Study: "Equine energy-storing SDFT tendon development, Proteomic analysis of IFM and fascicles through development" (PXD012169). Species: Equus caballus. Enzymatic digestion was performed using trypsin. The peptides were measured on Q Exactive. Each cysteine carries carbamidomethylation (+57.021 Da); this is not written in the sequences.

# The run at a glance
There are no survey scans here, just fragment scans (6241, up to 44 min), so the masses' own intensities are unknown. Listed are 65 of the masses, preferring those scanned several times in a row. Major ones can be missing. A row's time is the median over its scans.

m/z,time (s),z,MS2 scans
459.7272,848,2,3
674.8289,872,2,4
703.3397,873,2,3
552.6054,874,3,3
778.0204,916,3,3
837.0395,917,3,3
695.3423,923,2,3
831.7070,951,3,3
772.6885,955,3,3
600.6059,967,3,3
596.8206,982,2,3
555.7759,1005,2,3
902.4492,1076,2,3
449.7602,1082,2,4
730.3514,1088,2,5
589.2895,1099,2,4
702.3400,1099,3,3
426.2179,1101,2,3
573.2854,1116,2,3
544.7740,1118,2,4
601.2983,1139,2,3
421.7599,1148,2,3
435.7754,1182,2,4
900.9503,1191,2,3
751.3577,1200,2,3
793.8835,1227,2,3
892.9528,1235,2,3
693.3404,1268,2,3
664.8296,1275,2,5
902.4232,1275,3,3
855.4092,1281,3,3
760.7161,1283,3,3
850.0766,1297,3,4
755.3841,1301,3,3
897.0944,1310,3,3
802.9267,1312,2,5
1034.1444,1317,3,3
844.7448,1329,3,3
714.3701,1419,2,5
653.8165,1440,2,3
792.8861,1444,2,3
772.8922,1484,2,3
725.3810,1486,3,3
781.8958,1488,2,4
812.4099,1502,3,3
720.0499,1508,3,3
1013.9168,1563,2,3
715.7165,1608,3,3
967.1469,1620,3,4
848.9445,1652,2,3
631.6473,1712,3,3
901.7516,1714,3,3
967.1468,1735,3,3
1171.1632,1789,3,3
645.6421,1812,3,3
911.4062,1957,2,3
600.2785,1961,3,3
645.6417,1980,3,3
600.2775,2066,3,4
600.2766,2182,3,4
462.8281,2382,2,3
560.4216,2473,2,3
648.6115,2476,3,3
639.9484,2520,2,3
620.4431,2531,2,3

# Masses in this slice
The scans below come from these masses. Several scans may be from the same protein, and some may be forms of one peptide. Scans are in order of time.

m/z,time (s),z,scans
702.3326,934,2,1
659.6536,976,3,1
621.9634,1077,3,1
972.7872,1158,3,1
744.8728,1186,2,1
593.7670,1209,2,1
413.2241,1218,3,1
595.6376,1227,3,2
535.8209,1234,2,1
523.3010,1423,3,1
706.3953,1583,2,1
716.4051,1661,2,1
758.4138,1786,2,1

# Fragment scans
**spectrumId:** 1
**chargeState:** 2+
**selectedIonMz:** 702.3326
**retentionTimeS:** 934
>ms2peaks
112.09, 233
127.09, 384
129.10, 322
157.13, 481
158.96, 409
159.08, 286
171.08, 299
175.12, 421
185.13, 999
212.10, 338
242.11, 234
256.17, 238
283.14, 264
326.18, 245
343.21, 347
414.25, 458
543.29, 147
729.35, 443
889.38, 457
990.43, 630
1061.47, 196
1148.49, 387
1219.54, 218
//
Annotated peaks:
imm. R-NH3 112.09
a2 157.13
internal-AS 159.08
y1 175.12
b2 185.13
b3 256.17
y3-NH3 326.18
y3 343.21
y4 414.25
y5 543.29
y7 729.35
y8 889.38
y11 1148.49
y12 1219.54
Peptide call: IAASATCGEEAPAR (prob. 99%)

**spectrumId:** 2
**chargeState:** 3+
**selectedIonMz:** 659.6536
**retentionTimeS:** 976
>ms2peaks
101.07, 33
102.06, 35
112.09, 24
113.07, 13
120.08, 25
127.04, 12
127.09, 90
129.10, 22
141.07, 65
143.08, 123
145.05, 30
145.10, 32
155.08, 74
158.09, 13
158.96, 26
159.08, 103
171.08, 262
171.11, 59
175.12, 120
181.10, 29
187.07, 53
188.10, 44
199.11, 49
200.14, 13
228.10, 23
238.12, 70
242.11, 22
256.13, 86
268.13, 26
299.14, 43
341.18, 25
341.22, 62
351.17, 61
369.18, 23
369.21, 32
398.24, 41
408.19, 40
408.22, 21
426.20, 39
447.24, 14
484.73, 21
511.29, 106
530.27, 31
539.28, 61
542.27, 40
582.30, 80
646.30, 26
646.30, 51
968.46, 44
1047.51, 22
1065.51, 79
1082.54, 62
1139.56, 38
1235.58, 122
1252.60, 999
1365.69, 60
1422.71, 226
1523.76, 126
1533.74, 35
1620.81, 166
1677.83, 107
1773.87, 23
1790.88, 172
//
Annotated peaks:
imm. E 102.06
imm. R-NH3 112.09
internal-GP-CO 127.09
internal-P[Oxidation]G-CO 143.08
internal-GP 155.08
y1-NH3 158.09
a2 159.08
internal-P[Oxidation]G 171.08
internal-GL 171.11
y1 175.12
internal-PT-H2O 181.10
b2 187.07
internal-PT 199.11
internal-GGP[Oxidation] 228.10
internal-GPT-H2O 238.12
internal-P[Oxidation]GA 242.11
internal-GPT 256.13
internal-P[Oxidation]GP 268.13
internal-GP[Oxidation]GA 299.14
internal-GLP[Oxidation]G 341.18
internal-P[Oxidation]GPT 369.18
internal-PTGL 369.21
internal-P[Oxidation]GPTG 426.20
y10-NH3^2+ 484.73
y6 530.27
internal-P[Oxidation]GPTGL 539.28
y10-NH3 968.46
y11-NH3 1065.51
y11 1082.54
y12 1139.56
y13-NH3 1235.58
y13 1252.60
y14 1365.69
y15 1422.71
y16 1523.76
y17 1620.81
y18 1677.83
y19 1790.88
Peptide call: GEP[Oxidation]GPTGLP[Oxidation]GPP[Oxidation]GERGGP[Oxidation]GAR (prob. 75%)

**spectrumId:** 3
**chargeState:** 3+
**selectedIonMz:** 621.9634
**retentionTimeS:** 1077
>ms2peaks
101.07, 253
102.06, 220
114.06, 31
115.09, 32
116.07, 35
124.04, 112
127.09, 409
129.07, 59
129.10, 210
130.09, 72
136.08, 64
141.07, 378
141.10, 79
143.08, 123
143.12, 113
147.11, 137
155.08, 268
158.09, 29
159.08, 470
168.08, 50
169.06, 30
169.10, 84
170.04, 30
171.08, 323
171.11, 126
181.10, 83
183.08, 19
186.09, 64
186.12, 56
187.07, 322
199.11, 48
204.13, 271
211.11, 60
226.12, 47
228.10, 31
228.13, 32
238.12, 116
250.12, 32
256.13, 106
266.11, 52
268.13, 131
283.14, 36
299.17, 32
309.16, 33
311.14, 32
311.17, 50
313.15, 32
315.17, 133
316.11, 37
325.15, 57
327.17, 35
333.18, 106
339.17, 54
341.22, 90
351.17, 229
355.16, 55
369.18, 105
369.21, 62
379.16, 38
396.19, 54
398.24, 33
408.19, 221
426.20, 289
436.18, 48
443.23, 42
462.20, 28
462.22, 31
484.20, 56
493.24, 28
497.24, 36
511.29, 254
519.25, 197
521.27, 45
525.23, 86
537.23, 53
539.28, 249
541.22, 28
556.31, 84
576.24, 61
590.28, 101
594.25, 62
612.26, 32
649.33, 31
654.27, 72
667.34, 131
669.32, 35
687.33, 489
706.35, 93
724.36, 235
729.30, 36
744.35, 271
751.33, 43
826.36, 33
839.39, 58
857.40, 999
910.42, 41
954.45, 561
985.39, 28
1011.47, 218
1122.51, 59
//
Annotated peaks:
imm. Q 101.07
imm. E 102.06
internal-GP-CO 127.09
internal-AG 129.07
y1-H2O 129.10
y1-NH3 130.09
internal-PA-CO 141.10
internal-P[Oxidation]G-CO 143.08
internal-GI-CO 143.12
y1 147.11
internal-GP 155.08
internal-QG-CO 158.09
a2 159.08
b2-H2O 169.06
internal-PA 169.10
internal-P[Oxidation]G 171.08
internal-GI 171.11
internal-PT-H2O 181.10
internal-QG 186.09
y2-H2O 186.12
b2 187.07
internal-PT 199.11
y2 204.13
internal-PP[Oxidation] 211.11
internal-GPA 226.12
internal-GPT-H2O 238.12
internal-GPT 256.13
internal-P[Oxidation]GP 268.13
internal-QGP 283.14
internal-GIQ 299.17
internal-GPTG 313.15
y3-H2O 315.17
internal-GEE 316.11
internal-GPP[Oxidation]G 325.15
y3 333.18
internal-P[Oxidation]GPA 339.17
internal-PAGE 355.16
internal-P[Oxidation]GPT 369.18
internal-PTGI 369.21
internal-QGPP[Oxidation] 396.19
internal-P[Oxidation]GPTG 426.20
b5-H2O 436.18
y4 462.22
internal-PAGEE 484.20
internal-PP[Oxidation]GPAG 493.24
y11-H2O^2+ 497.24
y5 519.25
internal-P[Oxidation]GPAGE 525.23
b6-H2O 537.23
internal-P[Oxidation]GPTGI 539.28
internal-PAGEEG 541.22
y6 590.28
b7-H2O 594.25
b7 612.26
y7-H2O 669.32
y7 687.33
y8 744.35
y9 857.40
b10 910.42
y10 954.45
y11 1011.47
y12-NH3 1122.51
Peptide call: GEP[Oxidation]GPTGIQGPP[Oxidation]GPAGEEGK (prob. 55%); GEPGP[Oxidation]TGIQGPP[Oxidation]GPAGEEGK (prob. 10%)
The peaks do not settle the modification site.

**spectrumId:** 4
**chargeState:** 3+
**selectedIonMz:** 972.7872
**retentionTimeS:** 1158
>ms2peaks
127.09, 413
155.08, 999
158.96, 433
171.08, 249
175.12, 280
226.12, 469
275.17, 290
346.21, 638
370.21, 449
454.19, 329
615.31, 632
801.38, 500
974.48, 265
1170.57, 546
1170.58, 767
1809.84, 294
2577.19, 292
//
Annotated peaks:
internal-GPA 226.12
y3 275.17
y4 346.21
internal-P[Oxidation]GAK 370.21
b5 454.19
y7 615.31
y9 801.38
y13 1170.57
Peptide call: GEP[Oxidation]GPP[Oxidation]GPAGFAGPPGADGQP[Oxidation]GAKGEPGDAGAK (prob. 15%); GEP[Oxidation]GPPGPAGFAGPP[Oxidation]GADGQP[Oxidation]GAKGEPGDAGAK (prob. 15%)
The peaks do not settle the modification site.

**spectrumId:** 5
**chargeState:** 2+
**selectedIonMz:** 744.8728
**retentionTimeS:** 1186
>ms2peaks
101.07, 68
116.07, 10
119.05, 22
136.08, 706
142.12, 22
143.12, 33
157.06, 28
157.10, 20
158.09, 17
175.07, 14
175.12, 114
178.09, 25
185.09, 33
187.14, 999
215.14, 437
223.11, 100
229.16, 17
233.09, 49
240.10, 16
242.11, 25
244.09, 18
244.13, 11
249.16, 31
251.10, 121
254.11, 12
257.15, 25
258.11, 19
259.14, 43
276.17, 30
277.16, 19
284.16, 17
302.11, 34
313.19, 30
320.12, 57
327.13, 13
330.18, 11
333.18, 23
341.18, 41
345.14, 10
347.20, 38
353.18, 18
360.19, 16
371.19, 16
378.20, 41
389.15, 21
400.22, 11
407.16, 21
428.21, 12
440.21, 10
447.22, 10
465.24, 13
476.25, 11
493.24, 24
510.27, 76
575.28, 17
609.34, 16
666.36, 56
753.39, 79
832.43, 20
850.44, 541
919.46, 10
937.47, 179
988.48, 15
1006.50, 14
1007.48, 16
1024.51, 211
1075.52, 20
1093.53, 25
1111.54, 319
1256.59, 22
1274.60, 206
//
Annotated peaks:
imm. Y 136.08
internal-SS-H2O 157.06
internal-GV 157.10
y1-NH3 158.09
internal-SS 175.07
y1 175.12
internal-SP 185.09
a2 187.14
b2 215.14
internal-YS-CO 223.11
internal-YS-H2O 233.09
internal-PSG 242.11
internal-SGV 244.13
internal-LY-CO 249.16
internal-YS 251.10
y2-NH3 259.14
y2 276.17
internal-LY 277.16
y3-NH3 330.18
internal-PSGV 341.18
y3 347.20
b3-H2O 360.19
b3 378.20
b4-H2O 447.22
b4 465.24
y4-NH3 493.24
y4 510.27
internal-PSGVYA 575.28
y5 609.34
y6 666.36
y7 753.39
y8-H2O 832.43
y8 850.44
y9-H2O 919.46
y9 937.47
y10-H2O 1006.50
y10-NH3 1007.48
y10 1024.51
y11-H2O 1093.53
y11 1111.54
y12-H2O 1256.59
y12 1274.60
Peptide call: TLYSSSPSGVYATR (prob. 99%)

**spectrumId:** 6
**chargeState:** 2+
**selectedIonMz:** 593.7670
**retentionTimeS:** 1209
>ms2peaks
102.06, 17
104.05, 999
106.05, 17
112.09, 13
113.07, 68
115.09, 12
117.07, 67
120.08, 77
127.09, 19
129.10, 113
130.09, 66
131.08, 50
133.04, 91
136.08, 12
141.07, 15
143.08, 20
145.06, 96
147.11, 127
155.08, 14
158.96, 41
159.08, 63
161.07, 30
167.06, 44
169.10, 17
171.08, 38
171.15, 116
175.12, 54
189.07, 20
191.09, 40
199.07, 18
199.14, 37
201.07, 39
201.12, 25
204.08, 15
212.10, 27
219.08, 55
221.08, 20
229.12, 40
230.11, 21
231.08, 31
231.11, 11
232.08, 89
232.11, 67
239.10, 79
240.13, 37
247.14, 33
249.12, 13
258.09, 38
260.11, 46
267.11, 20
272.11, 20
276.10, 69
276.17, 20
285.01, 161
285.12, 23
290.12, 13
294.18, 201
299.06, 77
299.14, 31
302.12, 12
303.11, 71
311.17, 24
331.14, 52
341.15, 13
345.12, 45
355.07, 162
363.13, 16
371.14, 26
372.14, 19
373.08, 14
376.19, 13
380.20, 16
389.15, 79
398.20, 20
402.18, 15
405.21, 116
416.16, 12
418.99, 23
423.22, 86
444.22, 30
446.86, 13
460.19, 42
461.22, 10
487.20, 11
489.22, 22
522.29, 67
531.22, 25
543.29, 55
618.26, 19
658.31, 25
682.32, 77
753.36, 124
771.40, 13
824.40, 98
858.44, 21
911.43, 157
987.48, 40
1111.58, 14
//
Annotated peaks:
imm. E 102.06
imm. M 104.05
internal-AA-CO 115.09
a2 117.07
imm. F 120.08
y1-H2O 129.10
y1-NH3 130.09
internal-SA-CO 131.08
imm. C(cam) 133.04
internal-SA-H2O 141.07
internal-AA 143.08
b2 145.06
y1 147.11
internal-SA 159.08
internal-GM-CO 161.07
internal-GM 189.07
internal-MS-CO 191.09
internal-MS-H2O 201.07
internal-VE-CO 201.12
internal-AC-CO 204.08
internal-SAA-H2O 212.10
internal-MS 219.08
internal-VE 229.12
internal-SAA 230.11
internal-AC 232.08
internal-CV-CO 232.11
b3-H2O 258.09
internal-CV 260.11
internal-MSA-H2O 272.11
b3 276.10
y2-H2O 276.17
internal-MSA 290.12
y2 294.18
internal-AAC 303.11
internal-ACV 331.14
b4-H2O 345.12
b4 363.13
internal-CVE-H2O 371.14
internal-VEF 376.19
internal-CVE 389.15
internal-AACV 402.18
y3-H2O 405.21
b5-H2O 416.16
y3 423.22
internal-ACVE 460.19
b6-H2O 487.20
y4 522.29
y5 682.32
y6 753.36
y7 824.40
y8 911.43
Peptide call: SGMSAACVEFK (prob. 99%)

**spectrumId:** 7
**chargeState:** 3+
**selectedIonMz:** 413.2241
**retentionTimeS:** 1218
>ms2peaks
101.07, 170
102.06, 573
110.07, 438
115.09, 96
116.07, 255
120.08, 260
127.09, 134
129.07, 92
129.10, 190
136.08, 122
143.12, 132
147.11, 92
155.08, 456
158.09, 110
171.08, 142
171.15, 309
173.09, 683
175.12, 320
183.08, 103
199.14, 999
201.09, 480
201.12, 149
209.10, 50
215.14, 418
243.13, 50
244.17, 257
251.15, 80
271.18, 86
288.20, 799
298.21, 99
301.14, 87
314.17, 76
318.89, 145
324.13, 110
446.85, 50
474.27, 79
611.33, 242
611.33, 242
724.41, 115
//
Annotated peaks:
imm. E 102.06
imm. H 110.07
y1-NH3 158.09
a2 173.09
y1 175.12
b2-H2O 183.08
b2 201.09
y2-NH3 271.18
y2 288.20
internal-AEL 314.17
internal-HAD 324.13
y4 474.27
y5 611.33
y6 724.41
Peptide call: AEAELLHADLR (prob. 99%)

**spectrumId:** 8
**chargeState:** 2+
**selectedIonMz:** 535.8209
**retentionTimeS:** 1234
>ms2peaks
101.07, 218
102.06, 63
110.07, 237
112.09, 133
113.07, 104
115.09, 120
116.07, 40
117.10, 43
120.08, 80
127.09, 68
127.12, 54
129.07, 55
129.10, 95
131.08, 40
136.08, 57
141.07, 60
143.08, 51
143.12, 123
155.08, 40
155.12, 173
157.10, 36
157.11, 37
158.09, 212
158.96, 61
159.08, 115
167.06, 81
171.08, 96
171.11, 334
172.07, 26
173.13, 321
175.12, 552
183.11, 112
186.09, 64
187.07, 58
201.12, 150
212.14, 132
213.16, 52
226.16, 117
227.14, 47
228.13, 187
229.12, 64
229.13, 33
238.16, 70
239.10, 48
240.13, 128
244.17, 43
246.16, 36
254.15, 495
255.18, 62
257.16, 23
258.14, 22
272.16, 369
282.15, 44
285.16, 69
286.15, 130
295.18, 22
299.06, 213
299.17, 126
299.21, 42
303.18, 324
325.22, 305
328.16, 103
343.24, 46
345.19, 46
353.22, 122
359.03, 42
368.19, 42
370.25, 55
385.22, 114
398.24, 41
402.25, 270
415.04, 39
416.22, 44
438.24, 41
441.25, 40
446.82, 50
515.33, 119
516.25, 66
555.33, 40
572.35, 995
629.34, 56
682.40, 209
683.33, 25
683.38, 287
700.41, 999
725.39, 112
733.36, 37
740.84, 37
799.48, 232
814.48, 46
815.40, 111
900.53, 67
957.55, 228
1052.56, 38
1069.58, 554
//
Annotated peaks:
imm. Q 101.07
imm. R-NH3 112.09
internal-GA 129.07
internal-VG-CO 129.10
internal-GT-CO 131.08
internal-GT-H2O 141.07
a2 143.12
internal-VG 157.10
y1-H2O 157.11
y1-NH3 158.09
internal-GT 159.08
b2 171.11
internal-TV-CO 173.13
y1 175.12
internal-TV-H2O 183.11
internal-QG 186.09
internal-TV 201.12
internal-IV 213.16
internal-VQ 228.13
y2-NH3 229.13
internal-GTV-H2O 240.13
a3 244.17
y2 246.16
b3-H2O 254.15
internal-GTV 258.14
b3 272.16
internal-VQG 285.16
y3-NH3 286.15
internal-QGI 299.17
y3 303.18
b4-H2O 353.22
y4-NH3 385.22
internal-VQGI 398.24
y4 402.25
y5 515.33
y6-NH3 555.33
y6 572.35
y7-NH3 683.38
y7 700.41
y8 799.48
y9 900.53
y10 957.55
Peptide call: LGTVQGIVGAR (prob. 99%)

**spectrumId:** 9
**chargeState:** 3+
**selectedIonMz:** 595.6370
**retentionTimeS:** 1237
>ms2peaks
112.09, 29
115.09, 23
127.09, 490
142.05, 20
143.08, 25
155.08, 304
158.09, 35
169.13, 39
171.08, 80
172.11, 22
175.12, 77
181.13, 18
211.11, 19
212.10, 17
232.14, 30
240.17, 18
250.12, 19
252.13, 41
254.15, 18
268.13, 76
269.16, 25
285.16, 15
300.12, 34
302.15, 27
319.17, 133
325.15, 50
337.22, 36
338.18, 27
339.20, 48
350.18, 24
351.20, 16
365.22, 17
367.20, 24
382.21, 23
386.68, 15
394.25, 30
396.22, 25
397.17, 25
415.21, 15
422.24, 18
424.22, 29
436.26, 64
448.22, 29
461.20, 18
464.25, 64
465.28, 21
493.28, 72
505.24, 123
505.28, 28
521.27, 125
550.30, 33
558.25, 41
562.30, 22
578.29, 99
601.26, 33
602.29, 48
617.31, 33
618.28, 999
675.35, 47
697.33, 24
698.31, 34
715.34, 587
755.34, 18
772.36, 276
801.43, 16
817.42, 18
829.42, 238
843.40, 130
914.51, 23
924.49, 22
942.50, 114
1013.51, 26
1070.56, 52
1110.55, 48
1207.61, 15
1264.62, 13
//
Annotated peaks:
imm. R-NH3 112.09
a2 127.09
internal-P[Oxidation]G-CO 143.08
b2 155.08
y1-NH3 158.09
internal-P[Oxidation]G 171.08
y1 175.12
internal-PP[Oxidation] 211.11
y2 232.14
b3-H2O 250.12
internal-GPP 252.13
internal-GPV 254.15
b3 268.13
internal-P[Oxidation]GE 300.12
y3-NH3 302.15
y3 319.17
b4 325.15
internal-PGLA 339.20
internal-PVGP 351.20
internal-PPGL 365.22
internal-P[Oxidation]GPV 367.20
y8^2+ 386.68
internal-PGLAG 396.22
internal-PP[Oxidation]GE 397.17
internal-P[Oxidation]GPVG 424.22
internal-PPGLA 436.26
y4 448.22
internal-PP[Oxidation]GPV 464.25
a6 493.28
y5 505.24
internal-PVGPPG 505.28
b6 521.27
a7 550.30
b7 578.29
y6-NH3 601.26
y6 618.28
b8 675.35
y7-H2O 697.33
y7-NH3 698.31
y7 715.34
y8-NH3 755.34
y8 772.36
a10 801.43
b10 829.42
y9 843.40
a11 914.51
b11-H2O 924.49
b11 942.50
y11 1013.51
b13 1070.56
y12 1110.55
y13 1207.61
y14 1264.62
Peptide call: GPP[Oxidation]GPVGPPGLAGPP[Oxidation]GESGR (prob. 70%)

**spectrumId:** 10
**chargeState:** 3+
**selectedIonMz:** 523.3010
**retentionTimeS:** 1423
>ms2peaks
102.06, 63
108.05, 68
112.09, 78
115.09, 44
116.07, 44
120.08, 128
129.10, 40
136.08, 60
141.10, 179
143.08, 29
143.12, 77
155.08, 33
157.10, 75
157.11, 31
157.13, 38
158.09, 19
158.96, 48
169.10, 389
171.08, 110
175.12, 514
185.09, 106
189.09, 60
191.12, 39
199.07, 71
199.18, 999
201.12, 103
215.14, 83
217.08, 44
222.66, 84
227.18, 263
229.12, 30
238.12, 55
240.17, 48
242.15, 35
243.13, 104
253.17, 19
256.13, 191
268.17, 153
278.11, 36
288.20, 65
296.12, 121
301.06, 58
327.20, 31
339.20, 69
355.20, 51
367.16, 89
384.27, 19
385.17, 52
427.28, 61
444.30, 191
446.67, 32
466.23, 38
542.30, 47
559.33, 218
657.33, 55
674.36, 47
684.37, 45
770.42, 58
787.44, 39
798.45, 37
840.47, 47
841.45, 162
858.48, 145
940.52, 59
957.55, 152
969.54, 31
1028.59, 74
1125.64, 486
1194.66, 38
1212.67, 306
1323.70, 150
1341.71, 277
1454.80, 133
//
Annotated peaks:
imm. E 102.06
imm. R-NH3 112.09
internal-PA-CO 141.10
internal-SP-CO 157.10
y1-H2O 157.11
y1-NH3 158.09
internal-PA 169.10
y1 175.12
internal-SP 185.09
internal-ES-CO 189.09
internal-ES-H2O 199.07
a2 199.18
internal-LD-CO 201.12
internal-LE-CO 215.14
internal-ES 217.08
y3^2+ 222.66
b2 227.18
internal-LD 229.12
internal-SPA-H2O 238.12
internal-AVA 242.15
internal-LE 243.13
internal-SPA 256.13
internal-PAV 268.17
internal-PAVA 339.20
internal-SPAV 355.20
internal-ESPA 385.17
y3-NH3 427.28
y3 444.30
y4-NH3 542.30
y4 559.33
y5-NH3 657.33
y5 674.36
y6-NH3 770.42
y6 787.44
y7-H2O 840.47
y7-NH3 841.45
y7 858.48
y8-NH3 940.52
y8 957.55
y9 1028.59
y10 1125.64
y11-H2O 1194.66
y11 1212.67
y12-H2O 1323.70
y12 1341.71
y13 1454.80
Peptide call: LLESPAVALDDIRR (prob. 99%)

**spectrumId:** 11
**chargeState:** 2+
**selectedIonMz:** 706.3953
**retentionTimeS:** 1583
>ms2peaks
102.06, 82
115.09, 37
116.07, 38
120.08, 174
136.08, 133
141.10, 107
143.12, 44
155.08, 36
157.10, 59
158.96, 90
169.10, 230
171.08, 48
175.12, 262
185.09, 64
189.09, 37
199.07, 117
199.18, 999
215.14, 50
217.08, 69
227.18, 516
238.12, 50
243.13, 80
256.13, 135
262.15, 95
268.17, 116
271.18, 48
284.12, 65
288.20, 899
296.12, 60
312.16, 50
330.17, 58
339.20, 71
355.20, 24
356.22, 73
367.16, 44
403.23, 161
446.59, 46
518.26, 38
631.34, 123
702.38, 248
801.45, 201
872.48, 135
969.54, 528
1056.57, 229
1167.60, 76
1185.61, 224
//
Against scan 10, the neutral mass is about 156.11 Da lighter. The peaks in common include scan 10's b2 and y1. Shifted by that mass: scan 10's y3 to 288.20 (y2 here), y4 to 403.23 (y3 here), y5 to 518.26 (y4 here), y6 to 631.34 (y5 here), y7 to 702.38 (y6 here).
Annotated peaks:
imm. E 102.06
internal-PA-CO 141.10
internal-SP-CO 157.10
internal-PA 169.10
y1 175.12
internal-SP 185.09
internal-ES-CO 189.09
internal-ES-H2O 199.07
a2 199.18
internal-LE-CO 215.14
internal-ES 217.08
b2 227.18
internal-SPA-H2O 238.12
internal-LE 243.13
internal-SPA 256.13
internal-PAV 268.17
y2-NH3 271.18
y2 288.20
internal-LES-H2O 312.16
internal-LES 330.17
internal-PAVA 339.20
internal-SPAV 355.20
b3 356.22
y3 403.23
y4 518.26
y5 631.34
y6 702.38
y7 801.45
y8 872.48
y9 969.54
y10 1056.57
y11-H2O 1167.60
y11 1185.61
Peptide call: LLESPAVALDDIR (prob. 99%)

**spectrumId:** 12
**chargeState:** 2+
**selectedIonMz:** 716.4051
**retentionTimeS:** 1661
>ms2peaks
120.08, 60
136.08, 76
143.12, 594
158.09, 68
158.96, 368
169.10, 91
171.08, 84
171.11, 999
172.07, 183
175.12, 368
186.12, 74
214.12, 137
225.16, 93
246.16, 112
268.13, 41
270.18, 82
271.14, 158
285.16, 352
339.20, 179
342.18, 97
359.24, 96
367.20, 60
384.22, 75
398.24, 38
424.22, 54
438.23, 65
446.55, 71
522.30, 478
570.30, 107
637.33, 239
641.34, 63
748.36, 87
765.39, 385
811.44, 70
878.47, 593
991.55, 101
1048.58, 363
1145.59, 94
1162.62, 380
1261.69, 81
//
Annotated peaks:
imm. Y 136.08
a2 143.12
y1-NH3 158.09
b2 171.11
internal-NG 172.07
y1 175.12
internal-VN-CO 186.12
internal-VN 214.12
y2 246.16
b3 270.18
internal-VNG 271.14
internal-AVN 285.16
internal-AVNG 342.18
y3 359.24
b4-NH3 367.20
b4 384.22
internal-NGLL 398.24
b5-NH3 424.22
y4 522.30
y5 637.33
y6-NH3 748.36
y6 765.39
y7 878.47
y8 991.55
y9 1048.58
y10-NH3 1145.59
y10 1162.62
y11 1261.69
Peptide call: VAVNGLLQDYLAR (prob. 99%)

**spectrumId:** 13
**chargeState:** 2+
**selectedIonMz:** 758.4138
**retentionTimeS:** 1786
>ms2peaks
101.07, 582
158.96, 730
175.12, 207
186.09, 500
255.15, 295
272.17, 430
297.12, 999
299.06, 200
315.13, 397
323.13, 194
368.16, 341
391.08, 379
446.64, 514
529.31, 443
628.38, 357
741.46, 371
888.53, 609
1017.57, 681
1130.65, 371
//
Annotated peaks:
imm. Q 101.07
y1 175.12
internal-GQ 186.09
y2-NH3 255.15
y2 272.17
b3-H2O 297.12
b3 315.13
b4-H2O 368.16
y5 529.31
y6 628.38
y7 741.46
y8 888.53
y9 1017.57
y10 1130.65
Peptide call: EGQALEFLVASVPR (prob. 99%)

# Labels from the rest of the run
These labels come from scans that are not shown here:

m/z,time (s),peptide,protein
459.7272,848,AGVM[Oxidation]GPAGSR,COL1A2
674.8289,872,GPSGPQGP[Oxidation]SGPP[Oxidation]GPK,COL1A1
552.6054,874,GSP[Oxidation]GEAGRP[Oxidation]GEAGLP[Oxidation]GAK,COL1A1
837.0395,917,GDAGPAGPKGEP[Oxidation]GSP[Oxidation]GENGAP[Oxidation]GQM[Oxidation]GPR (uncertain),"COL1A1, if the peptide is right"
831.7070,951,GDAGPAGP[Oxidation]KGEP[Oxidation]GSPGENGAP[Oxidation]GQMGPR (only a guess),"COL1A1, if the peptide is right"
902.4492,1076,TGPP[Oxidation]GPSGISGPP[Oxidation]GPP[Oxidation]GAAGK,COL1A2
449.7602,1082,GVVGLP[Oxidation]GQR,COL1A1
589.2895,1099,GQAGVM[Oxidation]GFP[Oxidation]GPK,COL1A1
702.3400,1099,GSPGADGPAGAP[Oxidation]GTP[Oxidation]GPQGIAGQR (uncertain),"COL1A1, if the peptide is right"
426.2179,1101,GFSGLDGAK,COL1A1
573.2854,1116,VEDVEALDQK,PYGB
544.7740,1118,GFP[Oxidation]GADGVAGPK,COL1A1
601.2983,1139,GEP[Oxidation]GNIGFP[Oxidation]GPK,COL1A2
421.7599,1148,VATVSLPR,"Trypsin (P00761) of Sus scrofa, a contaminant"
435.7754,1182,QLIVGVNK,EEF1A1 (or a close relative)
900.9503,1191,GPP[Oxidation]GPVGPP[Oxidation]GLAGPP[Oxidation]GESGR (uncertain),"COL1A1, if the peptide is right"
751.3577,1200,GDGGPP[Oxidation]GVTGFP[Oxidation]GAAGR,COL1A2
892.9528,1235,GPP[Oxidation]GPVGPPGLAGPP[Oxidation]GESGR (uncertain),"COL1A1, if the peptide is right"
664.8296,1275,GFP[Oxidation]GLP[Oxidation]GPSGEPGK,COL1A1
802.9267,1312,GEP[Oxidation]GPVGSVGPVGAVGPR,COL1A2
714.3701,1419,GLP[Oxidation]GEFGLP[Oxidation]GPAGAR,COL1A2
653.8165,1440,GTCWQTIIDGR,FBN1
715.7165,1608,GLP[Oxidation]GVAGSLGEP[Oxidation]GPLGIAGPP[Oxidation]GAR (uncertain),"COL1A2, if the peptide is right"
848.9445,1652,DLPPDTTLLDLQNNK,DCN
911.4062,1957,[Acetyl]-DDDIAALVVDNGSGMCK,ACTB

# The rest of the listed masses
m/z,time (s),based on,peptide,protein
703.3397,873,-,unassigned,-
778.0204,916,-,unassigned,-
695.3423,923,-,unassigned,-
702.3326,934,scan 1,IAASATCGEEAPAR,LAMA5
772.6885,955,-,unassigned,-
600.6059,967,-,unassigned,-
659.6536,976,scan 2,GEP[Oxidation]GPTGLP[Oxidation]GPP[Oxidation]GERGGP[Oxidation]GAR (uncertain),"COL1A1, if the peptide is right"
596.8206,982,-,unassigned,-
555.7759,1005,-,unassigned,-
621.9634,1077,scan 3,GEP[Oxidation]GPTGIQGPP[Oxidation]GPAGEEGK (uncertain),"COL1A1, if the peptide is right"
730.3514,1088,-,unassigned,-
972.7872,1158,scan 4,GEP[Oxidation]GPP[Oxidation]GPAGFAGPPGADGQP[Oxidation]GAKGEPGDAGAK (only a guess),"COL1A1, if the peptide is right"
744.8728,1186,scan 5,TLYSSSPSGVYATR,VIM
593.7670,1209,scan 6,SGMSAACVEFK,CILP2
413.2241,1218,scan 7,AEAELLHADLR,LAMA5
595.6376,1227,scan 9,GPP[Oxidation]GPVGPPGLAGPP[Oxidation]GESGR (uncertain),"COL1A1, if the peptide is right"
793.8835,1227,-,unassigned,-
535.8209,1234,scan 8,LGTVQGIVGAR,LAMB2
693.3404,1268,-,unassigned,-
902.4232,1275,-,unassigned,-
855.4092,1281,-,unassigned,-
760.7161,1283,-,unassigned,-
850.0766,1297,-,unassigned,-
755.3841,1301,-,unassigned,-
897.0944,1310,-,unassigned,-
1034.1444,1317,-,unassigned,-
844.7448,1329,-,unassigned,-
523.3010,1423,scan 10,LLESPAVALDDIRR,CILP2
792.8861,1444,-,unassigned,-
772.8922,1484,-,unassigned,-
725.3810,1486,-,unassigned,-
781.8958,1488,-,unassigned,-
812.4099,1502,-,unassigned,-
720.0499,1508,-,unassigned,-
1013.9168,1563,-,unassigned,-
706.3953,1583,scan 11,LLESPAVALDDIR,CILP2
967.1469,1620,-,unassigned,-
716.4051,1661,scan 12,VAVNGLLQDYLAR,CILP2
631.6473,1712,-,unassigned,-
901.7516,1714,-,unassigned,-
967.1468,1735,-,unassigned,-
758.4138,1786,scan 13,EGQALEFLVASVPR,LAMB2
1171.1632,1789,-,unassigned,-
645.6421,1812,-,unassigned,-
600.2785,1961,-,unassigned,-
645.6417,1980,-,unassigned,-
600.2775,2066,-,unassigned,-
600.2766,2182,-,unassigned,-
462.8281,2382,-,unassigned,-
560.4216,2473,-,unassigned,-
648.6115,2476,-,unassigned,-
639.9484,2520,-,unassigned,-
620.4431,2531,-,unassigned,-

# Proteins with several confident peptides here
- Scans 1 and 7: 2 peptides of Laminin subunit alpha-5 (LAMA5, F7BXV9). These scans cover residues 61-74 and 1669-1679 of its 3754 residues.
- Scans 6, 10, 11 and 12: 4 peptides of Cartilage intermediate layer protein 2 (CILP2, F7CCP9). These scans cover residues 985-995, 1022-1034 and 1119-1132 of its 1157 residues.
- Scans 8 and 13: 2 peptides of Laminin subunit beta 2 (LAMB2, F7BK38). These scans cover residues 642-655 and 1276-1286 of its 1836 residues.